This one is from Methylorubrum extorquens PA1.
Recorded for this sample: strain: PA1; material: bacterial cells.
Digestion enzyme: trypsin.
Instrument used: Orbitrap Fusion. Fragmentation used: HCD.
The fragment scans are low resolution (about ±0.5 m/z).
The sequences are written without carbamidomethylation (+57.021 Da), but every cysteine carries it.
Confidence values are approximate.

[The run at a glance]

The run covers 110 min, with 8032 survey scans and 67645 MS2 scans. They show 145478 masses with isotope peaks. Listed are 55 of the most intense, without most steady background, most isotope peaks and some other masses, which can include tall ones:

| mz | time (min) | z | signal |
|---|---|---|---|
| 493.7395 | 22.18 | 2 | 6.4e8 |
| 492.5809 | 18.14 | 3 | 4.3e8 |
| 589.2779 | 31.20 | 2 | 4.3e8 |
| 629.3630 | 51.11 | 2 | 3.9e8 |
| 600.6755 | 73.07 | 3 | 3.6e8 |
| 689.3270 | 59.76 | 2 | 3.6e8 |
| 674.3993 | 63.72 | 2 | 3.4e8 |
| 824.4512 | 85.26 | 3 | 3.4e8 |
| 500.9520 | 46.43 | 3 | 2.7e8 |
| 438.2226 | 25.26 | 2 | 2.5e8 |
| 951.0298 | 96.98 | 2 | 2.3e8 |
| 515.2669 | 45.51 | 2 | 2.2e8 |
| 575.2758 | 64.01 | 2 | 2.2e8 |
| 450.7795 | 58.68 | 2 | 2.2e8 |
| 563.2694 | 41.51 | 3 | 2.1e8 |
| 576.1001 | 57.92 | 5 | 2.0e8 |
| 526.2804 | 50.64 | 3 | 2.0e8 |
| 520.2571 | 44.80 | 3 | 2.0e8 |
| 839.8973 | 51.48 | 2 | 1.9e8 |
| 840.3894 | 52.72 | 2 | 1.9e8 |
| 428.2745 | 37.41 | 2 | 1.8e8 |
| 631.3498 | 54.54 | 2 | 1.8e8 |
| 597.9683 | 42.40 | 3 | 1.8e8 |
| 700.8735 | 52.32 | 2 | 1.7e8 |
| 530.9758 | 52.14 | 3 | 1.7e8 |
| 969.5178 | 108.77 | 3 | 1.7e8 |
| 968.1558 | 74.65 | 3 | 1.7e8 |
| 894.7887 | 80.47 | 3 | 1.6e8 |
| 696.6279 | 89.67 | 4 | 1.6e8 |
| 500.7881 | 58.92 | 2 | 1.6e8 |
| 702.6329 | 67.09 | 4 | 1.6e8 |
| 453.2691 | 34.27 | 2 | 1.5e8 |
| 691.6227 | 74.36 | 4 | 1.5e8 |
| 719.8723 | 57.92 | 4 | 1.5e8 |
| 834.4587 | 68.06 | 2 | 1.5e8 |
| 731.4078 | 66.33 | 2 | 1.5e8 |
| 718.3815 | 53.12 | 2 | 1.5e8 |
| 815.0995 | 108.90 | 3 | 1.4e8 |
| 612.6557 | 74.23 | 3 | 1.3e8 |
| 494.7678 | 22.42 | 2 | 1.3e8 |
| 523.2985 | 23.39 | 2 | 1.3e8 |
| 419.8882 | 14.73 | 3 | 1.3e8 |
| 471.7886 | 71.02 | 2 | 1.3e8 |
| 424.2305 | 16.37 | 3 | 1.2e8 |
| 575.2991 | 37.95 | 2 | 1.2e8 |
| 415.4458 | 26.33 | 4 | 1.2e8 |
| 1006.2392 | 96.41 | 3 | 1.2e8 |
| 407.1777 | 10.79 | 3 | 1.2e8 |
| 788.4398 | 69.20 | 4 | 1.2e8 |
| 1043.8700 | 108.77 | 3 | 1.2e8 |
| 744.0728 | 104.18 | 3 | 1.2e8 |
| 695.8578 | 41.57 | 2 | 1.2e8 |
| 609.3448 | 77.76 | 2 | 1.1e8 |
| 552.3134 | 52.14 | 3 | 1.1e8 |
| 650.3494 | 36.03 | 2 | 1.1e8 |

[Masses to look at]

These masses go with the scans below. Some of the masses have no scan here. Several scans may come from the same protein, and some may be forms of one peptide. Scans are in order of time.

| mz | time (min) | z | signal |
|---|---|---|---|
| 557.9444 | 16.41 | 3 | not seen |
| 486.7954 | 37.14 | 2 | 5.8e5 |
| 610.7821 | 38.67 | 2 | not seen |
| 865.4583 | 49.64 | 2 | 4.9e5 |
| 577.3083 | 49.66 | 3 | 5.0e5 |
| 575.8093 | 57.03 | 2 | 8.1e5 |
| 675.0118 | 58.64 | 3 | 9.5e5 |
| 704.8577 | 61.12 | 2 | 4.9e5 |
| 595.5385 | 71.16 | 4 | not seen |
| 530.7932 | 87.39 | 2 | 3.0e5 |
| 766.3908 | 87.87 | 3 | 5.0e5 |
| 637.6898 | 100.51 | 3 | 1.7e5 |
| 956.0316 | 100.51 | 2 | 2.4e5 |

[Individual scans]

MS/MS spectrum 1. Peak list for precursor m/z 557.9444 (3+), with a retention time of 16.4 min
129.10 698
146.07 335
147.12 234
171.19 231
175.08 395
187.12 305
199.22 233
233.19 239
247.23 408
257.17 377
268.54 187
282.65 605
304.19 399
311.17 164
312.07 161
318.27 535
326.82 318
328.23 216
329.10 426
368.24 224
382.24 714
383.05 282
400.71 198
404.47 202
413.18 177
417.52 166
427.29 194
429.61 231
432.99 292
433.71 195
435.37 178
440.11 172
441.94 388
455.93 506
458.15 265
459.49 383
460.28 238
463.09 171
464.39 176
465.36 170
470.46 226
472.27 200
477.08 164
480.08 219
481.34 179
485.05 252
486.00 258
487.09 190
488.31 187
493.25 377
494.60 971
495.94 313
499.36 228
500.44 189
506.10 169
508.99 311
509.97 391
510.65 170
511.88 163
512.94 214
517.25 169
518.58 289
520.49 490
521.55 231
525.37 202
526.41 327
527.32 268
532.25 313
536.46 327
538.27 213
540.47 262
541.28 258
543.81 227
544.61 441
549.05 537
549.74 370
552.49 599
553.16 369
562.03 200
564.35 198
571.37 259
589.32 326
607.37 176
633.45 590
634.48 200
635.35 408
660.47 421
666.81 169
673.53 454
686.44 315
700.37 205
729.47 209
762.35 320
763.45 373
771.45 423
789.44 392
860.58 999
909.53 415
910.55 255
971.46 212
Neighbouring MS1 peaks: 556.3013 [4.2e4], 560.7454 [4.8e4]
Shortlist:
#1 ARQHAAQFETVEER: 99%
Protein: Apolipoprotein A1/A4/E (KEC54_25680, A0AAX3WDI4, Methylorubrum extorquens)
Peak annotations:
382.24 → b7++
282.65 → b5++
633.45 → y5
318.27 → b6++
455.93 → b8++
520.49 → b9++
909.53 → y7
247.23 → b4++
635.35 → b6
304.19 → y2
175.08 → y1
493.25 → b4
763.45 → b7
762.35 → y6
532.25 → y4
328.23 → a3
634.48 → y5 isotope
564.35 → b5

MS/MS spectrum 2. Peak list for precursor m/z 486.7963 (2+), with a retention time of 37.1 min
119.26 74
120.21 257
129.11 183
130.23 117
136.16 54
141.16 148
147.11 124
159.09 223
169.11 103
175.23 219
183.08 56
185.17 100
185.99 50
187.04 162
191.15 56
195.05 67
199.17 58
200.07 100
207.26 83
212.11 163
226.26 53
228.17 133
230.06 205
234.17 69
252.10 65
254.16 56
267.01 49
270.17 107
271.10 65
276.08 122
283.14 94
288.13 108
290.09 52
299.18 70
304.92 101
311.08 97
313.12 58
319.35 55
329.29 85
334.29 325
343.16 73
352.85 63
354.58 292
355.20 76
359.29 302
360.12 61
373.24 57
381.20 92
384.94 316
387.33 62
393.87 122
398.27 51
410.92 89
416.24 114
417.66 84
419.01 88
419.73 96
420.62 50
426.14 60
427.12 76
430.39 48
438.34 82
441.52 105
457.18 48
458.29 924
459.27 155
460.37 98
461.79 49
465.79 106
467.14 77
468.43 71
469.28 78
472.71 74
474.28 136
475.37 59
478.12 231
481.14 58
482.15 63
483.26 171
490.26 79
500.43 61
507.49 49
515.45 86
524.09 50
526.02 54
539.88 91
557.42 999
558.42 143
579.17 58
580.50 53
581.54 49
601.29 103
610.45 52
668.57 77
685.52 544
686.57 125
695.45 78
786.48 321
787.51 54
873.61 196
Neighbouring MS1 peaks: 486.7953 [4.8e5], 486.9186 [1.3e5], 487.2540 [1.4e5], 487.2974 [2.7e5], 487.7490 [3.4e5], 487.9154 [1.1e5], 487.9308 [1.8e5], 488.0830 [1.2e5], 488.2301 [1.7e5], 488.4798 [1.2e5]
Shortlist:
#1 VSTQVVALR: 99%
Protein: Apolipoprotein A1/A4/E (KEC54_25680, A0AAX3WDI4, Methylorubrum extorquens)
Peak annotations:
557.42 → y5
458.29 → y4
685.52 → y6
786.48 → y7
384.94 → y7-H2O++
359.29 → y3
478.12 → precursor-H2O++
159.09 → a2
175.23 → y1
873.61 → y8
187.04 → b2
459.27 → y4 isotope
558.42 → y5 isotope
686.57 → y6 isotope
393.87 → y7++
416.24 → b4
288.13 → b3 or y2
270.17 → b3-H2O or y2-H2O
169.11 → b2-H2O
515.45 → b5
360.12 → y3 isotope
787.51 → y7 isotope
398.27 → b4-H2O

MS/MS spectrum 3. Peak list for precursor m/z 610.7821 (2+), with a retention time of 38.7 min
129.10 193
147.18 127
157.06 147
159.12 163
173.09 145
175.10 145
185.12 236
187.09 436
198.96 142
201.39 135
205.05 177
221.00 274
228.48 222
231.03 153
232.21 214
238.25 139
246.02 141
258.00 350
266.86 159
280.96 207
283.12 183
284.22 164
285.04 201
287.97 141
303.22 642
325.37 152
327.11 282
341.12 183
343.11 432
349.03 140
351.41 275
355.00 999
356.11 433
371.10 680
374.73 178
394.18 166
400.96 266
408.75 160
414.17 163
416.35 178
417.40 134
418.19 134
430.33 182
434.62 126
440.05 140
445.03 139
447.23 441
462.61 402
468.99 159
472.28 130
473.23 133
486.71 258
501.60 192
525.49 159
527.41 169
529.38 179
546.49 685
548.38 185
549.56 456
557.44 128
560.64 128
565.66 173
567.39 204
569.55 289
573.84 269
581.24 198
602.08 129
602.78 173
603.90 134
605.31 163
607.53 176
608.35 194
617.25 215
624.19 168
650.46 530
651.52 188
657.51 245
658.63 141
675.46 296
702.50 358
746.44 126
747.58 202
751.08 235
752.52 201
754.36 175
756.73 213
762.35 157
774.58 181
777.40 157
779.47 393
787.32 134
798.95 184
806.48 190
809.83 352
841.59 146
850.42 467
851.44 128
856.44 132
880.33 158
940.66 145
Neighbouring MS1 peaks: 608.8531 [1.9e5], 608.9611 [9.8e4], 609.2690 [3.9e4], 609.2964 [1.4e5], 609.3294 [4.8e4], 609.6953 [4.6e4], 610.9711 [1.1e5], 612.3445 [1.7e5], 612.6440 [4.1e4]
Shortlist:
#1 ADALAETMDQR: 99%
Protein: Apolipoprotein A1/A4/E (KEC54_25680, A0AAX3WDI4, Methylorubrum extorquens)
Peak annotations:
371.10 → b4
303.22 → y2
650.46 → y5
850.42 → y7
549.56 → y4
187.09 → b2
779.47 → y6
258.00 → b3
651.52 → y5 isotope
159.12 → a2
175.10 → y1
418.19 → y3
602.08 → precursor-H2O++
851.44 → y7 isotope

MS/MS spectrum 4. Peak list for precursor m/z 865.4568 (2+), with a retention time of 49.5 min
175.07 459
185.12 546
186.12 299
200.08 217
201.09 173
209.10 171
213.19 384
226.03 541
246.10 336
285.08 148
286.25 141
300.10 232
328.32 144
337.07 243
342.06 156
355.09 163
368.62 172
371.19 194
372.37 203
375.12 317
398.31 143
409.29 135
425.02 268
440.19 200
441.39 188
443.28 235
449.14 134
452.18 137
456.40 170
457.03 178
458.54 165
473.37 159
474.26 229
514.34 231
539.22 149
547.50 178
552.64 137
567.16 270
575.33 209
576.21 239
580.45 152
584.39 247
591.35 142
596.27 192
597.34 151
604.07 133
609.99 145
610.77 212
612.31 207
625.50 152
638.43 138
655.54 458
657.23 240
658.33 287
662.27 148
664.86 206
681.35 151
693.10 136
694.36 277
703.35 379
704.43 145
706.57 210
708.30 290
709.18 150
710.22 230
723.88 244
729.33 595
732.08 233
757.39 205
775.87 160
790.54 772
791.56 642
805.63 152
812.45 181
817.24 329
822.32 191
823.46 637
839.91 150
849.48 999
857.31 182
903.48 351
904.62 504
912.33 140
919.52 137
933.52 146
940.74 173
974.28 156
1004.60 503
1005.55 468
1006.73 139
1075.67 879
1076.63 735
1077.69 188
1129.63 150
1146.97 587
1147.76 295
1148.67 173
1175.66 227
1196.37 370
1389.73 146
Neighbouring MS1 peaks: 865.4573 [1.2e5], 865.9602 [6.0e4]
Shortlist:
#1 LVENQAATLSQTVEAR: 99%
Protein: Apolipoprotein A1/A4/E (KEC54_25680, A0AAX3WDI4, Methylorubrum extorquens)
Peak annotations:
1075.67 → y10
790.54 → y7
1076.63 → y10 isotope
1146.97 → y11
185.12 → a2
1004.60 → y9
175.07 → y1
655.54 → b6
213.19 → b2
703.35 → y6
903.48 → y8
246.10 → y2
375.12 → y3
708.30 → b7-H2O
567.16 → b5-NH3
584.39 → b5
474.26 → y4
575.33 → y5
456.40 → b4
342.06 → b3
709.18 → b7-H2O isotope
1129.63 → y11-NH3
704.43 → y6 isotope
638.43 → b6-NH3

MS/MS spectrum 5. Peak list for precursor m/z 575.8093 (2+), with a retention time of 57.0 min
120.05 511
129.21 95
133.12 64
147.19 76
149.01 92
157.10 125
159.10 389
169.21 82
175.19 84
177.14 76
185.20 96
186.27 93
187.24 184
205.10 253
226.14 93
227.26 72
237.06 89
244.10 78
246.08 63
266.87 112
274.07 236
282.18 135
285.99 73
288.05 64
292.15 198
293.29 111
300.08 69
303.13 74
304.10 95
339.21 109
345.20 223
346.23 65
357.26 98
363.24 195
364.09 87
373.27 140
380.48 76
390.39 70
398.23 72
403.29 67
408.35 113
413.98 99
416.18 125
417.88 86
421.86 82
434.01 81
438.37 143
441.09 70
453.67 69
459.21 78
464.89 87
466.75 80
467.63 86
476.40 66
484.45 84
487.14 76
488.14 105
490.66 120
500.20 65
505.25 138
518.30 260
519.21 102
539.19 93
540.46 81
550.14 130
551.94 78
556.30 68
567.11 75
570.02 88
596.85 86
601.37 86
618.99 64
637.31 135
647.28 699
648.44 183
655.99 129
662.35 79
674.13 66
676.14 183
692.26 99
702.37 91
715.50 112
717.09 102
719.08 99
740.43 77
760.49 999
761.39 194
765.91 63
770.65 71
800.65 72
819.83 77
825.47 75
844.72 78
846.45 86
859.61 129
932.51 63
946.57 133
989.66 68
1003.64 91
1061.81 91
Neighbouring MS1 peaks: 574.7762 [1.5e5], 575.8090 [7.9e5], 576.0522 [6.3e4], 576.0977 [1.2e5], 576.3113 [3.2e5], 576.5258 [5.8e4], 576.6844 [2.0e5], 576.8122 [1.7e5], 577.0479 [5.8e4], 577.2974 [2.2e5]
Shortlist:
#1 FGSVIEETLR: 99%
Protein: Apolipoprotein A1/A4/E (KEC54_25680, A0AAX3WDI4, Methylorubrum extorquens)
Peak annotations:
760.49 → y6
647.28 → y5
518.30 → y4
205.10 → b2
274.07 → b3-H2O
292.15 → b3
363.24 → a4
761.39 → y6 isotope
648.44 → y5 isotope
373.27 → b4-H2O
946.57 → y8
859.61 → y7
157.10 → y1-H2O
519.21 → y4 isotope
1003.64 → y9
175.19 → y1
177.14 → a2
476.40 → a5

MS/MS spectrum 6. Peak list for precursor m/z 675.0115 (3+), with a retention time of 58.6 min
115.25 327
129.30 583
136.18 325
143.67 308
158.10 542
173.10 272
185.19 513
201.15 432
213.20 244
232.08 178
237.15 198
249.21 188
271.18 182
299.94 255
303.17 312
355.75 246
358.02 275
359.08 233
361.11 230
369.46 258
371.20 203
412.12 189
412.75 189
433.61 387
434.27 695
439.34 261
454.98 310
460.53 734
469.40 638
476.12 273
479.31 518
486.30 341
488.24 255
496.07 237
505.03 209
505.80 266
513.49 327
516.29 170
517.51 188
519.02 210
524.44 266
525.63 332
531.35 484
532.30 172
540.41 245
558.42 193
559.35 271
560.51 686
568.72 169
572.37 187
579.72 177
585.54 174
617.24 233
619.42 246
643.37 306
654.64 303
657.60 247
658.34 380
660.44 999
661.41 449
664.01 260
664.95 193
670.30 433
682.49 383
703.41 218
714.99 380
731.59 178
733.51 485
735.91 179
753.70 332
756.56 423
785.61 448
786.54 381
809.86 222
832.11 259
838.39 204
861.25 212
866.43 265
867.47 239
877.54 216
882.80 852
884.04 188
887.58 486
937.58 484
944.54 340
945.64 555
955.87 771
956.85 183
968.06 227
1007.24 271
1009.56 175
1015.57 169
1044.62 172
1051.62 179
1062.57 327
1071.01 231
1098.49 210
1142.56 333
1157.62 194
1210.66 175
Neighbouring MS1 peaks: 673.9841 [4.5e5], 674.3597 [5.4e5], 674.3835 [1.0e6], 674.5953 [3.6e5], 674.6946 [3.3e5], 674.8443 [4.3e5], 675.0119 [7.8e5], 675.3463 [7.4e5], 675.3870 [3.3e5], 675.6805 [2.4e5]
Shortlist:
#1 TGTHVGALEAAAGNLEAVEGR: 99%
Protein: Apolipoprotein A1/A4/E (KEC54_25680, A0AAX3WDI4, Methylorubrum extorquens)
Peak annotations:
660.44 → y6
882.80 → y18++
460.53 → y4 or b10-H2O++
469.40 → b10++
887.58 → y8
937.58 → b10
531.35 → y5
661.41 → y6 isotope
682.49 → b15++
944.54 → y9
866.43 → b9
832.11 → b18++
369.46 → b8++
540.41 → b12++
496.07 → b11-H2O++
505.03 → b11++
1157.62 → y12
735.91 → y15++
579.72 → y12++
532.30 → y5 isotope
1015.57 → y10

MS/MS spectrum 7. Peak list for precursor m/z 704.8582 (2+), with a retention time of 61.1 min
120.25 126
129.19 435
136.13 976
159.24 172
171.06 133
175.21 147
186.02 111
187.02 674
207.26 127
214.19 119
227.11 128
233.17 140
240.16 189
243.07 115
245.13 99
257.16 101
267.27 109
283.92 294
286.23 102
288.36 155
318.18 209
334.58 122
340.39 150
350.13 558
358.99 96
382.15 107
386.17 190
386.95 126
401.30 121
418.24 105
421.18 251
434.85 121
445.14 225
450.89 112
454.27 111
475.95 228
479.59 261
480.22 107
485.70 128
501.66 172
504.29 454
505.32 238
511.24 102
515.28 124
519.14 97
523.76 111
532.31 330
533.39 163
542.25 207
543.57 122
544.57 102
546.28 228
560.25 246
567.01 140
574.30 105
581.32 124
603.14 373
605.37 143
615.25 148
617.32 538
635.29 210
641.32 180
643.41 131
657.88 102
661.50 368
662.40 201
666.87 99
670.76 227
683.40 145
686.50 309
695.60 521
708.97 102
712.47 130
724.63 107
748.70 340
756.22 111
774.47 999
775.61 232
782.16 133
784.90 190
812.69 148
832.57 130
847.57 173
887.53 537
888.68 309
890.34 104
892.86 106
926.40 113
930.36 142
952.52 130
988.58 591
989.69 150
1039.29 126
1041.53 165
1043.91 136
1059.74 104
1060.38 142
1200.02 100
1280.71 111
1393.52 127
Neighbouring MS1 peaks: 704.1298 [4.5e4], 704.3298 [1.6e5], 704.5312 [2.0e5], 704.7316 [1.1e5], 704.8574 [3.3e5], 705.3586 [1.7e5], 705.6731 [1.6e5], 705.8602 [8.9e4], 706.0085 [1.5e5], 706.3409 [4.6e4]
Shortlist:
#1 DAYATLIEQGTAR: 99%
Protein: Apolipoprotein A1/A4/E (KEC54_25680, A0AAX3WDI4, Methylorubrum extorquens)
Peak annotations:
774.47 → y7
136.13 → imm(Y)
187.02 → b2
988.58 → y9
350.13 → b3
617.32 → b6-H2O
887.53 → y8
695.60 → precursor-H2O++
504.29 → b5-H2O
661.50 → y6
532.31 → y5
888.68 → y8 isotope
421.18 → b4
775.61 → y7 isotope
635.29 → b6
662.40 → y6 isotope
989.69 → y9 isotope
175.21 → y1
515.28 → y5-NH3
1059.74 → y10

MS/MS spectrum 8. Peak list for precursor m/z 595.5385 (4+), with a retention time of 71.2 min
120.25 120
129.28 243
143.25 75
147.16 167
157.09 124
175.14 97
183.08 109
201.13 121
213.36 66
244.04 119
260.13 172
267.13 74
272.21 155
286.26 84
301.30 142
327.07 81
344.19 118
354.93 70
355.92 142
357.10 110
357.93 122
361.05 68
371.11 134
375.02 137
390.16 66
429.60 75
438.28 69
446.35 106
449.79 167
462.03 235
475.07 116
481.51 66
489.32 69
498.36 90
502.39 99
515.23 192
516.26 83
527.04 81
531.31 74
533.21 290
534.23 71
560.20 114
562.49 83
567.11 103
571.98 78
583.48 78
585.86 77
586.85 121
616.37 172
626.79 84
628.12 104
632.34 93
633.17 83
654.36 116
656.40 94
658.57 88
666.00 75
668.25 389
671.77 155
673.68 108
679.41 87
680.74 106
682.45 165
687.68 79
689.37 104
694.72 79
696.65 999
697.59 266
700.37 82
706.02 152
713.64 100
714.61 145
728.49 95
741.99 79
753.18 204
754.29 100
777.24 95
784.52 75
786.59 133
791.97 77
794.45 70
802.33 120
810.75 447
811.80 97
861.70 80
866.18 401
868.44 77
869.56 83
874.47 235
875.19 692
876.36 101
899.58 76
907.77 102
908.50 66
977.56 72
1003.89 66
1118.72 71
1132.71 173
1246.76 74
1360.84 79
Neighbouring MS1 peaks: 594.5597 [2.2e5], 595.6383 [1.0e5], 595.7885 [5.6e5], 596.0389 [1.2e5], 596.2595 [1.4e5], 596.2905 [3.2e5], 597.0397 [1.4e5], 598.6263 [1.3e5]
Shortlist:
#1 [+43.0058]-EAGTAVAGDFERLRSGADAESAR: 40%
Protein: Apolipoprotein A1/A4/E (KEC54_25680, A0AAX3WDI4, Methylorubrum extorquens), if the peptide is right
Peak annotations:
866.18 → b17++
533.21 → y5
515.23 → y5-H2O
1132.71 → y11
301.30 → b3
157.09 → y1-H2O
120.25 → imm(F)
802.33 → b15++
244.04 → b2
680.74 → b13++
567.11 → y11++
175.14 → y1
516.26 → y5-H2O isotope
700.37 → b8
1360.84 → b13
267.13 → y5++
534.23 → y5 isotope

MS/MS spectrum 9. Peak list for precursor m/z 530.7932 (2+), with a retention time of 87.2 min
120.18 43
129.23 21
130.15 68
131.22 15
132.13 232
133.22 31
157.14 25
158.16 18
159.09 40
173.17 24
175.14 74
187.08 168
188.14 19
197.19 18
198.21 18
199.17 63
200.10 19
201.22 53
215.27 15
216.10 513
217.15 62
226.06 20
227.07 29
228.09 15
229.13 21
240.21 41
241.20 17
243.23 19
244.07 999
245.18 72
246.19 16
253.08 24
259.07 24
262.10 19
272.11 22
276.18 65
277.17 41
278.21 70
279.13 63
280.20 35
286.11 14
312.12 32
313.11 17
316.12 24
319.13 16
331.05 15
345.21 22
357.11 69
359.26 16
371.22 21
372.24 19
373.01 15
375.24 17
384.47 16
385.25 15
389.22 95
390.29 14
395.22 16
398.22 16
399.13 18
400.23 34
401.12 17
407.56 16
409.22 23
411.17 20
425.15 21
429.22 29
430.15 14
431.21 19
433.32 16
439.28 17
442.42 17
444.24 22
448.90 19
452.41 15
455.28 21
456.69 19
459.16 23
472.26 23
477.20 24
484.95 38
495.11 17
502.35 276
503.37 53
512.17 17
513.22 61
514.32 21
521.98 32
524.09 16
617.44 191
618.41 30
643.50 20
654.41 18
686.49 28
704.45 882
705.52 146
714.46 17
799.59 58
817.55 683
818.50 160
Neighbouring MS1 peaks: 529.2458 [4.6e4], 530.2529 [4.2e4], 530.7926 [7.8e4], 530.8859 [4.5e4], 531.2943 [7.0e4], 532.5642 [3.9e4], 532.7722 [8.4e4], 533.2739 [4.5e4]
Shortlist:
#1 GWLSDLLTR: 99%
Protein: Apolipoprotein A1/A4/E (KEC54_25680, A0AAX3WDI4, Methylorubrum extorquens)
Peak annotations:
244.07 → b2
704.45 → y6
817.55 → y7
216.10 → a2
502.35 → y4
617.44 → y5
818.50 → y7 isotope
705.52 → y6 isotope
389.22 → y3
175.14 → y1
357.11 → b3
276.18 → y2
503.37 → y4 isotope
159.09 → imm(W)
618.41 → y5 isotope
686.49 → y6-H2O
157.14 → y1-H2O
444.24 → b4
371.22 → y3-H2O
226.06 → b2-H2O
390.29 → y3 isotope

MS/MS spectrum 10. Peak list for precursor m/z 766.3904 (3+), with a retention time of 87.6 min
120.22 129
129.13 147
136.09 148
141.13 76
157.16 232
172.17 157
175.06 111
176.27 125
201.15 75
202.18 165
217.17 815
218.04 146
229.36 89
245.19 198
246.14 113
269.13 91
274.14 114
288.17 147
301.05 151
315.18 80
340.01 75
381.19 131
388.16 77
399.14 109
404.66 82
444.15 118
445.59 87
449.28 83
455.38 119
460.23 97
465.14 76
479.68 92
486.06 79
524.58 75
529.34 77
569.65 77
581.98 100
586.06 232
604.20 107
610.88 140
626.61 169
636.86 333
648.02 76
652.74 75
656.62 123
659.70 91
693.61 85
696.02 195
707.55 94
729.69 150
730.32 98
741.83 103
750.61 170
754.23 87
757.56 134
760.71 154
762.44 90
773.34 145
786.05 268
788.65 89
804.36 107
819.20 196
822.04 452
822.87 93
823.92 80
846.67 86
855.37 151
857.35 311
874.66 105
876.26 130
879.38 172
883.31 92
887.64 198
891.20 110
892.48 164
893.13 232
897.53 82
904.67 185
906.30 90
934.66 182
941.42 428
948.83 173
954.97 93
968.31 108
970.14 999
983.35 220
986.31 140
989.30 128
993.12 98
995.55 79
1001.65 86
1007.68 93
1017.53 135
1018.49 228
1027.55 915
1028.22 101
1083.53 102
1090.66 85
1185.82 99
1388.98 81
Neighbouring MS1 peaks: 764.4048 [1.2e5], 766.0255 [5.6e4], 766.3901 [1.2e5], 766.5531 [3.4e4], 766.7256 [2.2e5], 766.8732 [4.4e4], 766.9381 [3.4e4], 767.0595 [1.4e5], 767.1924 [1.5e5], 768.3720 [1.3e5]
Shortlist:
#1 MIDGPAAALADALAEREQALDR: 99%
Protein: Apolipoprotein A1/A4/E (KEC54_25680, A0AAX3WDI4, Methylorubrum extorquens)
Peak annotations:
217.17 → a2
941.42 → y18++
857.35 → y16++
786.05 → y14++
157.16 → y1-H2O
887.64 → y7
245.19 → b2
892.48 → y17++
760.71 → precursor-H2O+++
729.69 → y13++
175.06 → y1
399.14 → b4-H2O
1083.53 → y21++
995.55 → b20-H2O++
524.58 → y14+++

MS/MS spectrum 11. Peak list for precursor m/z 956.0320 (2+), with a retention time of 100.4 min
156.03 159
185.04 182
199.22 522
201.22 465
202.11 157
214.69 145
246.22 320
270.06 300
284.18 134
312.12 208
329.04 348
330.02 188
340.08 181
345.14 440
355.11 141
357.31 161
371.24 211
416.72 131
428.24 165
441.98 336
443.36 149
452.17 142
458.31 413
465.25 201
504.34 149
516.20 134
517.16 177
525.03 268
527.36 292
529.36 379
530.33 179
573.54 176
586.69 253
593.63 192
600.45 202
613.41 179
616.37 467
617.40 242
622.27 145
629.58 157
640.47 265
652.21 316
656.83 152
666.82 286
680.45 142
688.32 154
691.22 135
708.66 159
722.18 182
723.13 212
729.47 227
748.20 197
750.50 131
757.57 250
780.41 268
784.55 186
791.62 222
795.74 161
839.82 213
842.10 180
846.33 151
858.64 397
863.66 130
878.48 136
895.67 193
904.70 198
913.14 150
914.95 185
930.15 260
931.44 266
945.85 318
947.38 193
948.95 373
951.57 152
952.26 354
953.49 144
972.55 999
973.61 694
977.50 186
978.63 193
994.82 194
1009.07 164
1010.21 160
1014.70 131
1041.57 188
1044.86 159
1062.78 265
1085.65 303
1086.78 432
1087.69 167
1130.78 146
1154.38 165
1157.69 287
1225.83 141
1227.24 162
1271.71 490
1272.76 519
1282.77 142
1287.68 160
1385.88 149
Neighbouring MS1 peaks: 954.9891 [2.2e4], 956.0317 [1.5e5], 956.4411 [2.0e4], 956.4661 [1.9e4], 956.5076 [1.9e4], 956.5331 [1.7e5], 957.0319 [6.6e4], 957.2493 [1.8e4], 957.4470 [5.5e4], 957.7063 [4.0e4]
Shortlist:
#1 VVAEQIDALNELSALVAR: 99%
Protein: Apolipoprotein A1/A4/E (KEC54_25680, A0AAX3WDI4, Methylorubrum extorquens)
Peak annotations:
972.55 → y9
973.61 → y9 isotope
199.22 → b2
1271.71 → y12
616.37 → y6
345.14 → y3
458.31 → y4
858.64 → y8
529.36 → y5
246.22 → y2
1085.65 → y10
270.06 → b3
527.36 → b5
640.47 → b6
617.40 → y6 isotope
729.47 → y7
371.24 → a4
530.33 → y5 isotope
622.27 → b6-H2O

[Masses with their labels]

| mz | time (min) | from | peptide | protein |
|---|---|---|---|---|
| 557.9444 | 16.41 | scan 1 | ARQHAAQFETVEER | Apolipoprotein A1/A4/E (A0AAX3WDI4) |
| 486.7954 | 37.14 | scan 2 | VSTQVVALR | Apolipoprotein A1/A4/E (A0AAX3WDI4) |
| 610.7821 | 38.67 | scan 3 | ADALAETMDQR | Apolipoprotein A1/A4/E (A0AAX3WDI4) |
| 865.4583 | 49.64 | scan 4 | LVENQAATLSQTVEAR | Apolipoprotein A1/A4/E (A0AAX3WDI4) |
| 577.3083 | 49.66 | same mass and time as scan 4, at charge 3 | LVENQAATLSQTVEAR | Apolipoprotein A1/A4/E (A0AAX3WDI4) |
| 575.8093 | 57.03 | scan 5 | FGSVIEETLR | Apolipoprotein A1/A4/E (A0AAX3WDI4) |
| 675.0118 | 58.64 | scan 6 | TGTHVGALEAAAGNLEAVEGR | Apolipoprotein A1/A4/E (A0AAX3WDI4) |
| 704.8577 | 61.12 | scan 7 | DAYATLIEQGTAR | Apolipoprotein A1/A4/E (A0AAX3WDI4) |
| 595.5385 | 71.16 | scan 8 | [+43.0058]-EAGTAVAGDFERLRSGADAESAR (only a guess) | Apolipoprotein A1/A4/E (A0AAX3WDI4), if the peptide is right |
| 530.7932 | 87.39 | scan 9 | GWLSDLLTR | Apolipoprotein A1/A4/E (A0AAX3WDI4) |
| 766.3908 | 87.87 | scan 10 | MIDGPAAALADALAEREQALDR | Apolipoprotein A1/A4/E (A0AAX3WDI4) |
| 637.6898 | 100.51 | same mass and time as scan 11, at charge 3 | VVAEQIDALNELSALVAR | Apolipoprotein A1/A4/E (A0AAX3WDI4) |
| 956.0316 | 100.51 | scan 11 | VVAEQIDALNELSALVAR | Apolipoprotein A1/A4/E (A0AAX3WDI4) |

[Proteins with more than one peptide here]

- Scans 1, 2, 3, 4, 5, 6, 7, 9, 10 and 11: 10 peptides of Apolipoprotein A1/A4/E (KEC54_25680, A0AAX3WDI4, Methylorubrum extorquens). These scans cover residues 1850-1865, 1921-1934, 2080-2092, 2184-2194, 2201-2222, 2336-2344, 2372-2392, 2425-2434, 2548-2565 and 2652-2660 of its 2801 residues. Scan 8 may belong here too.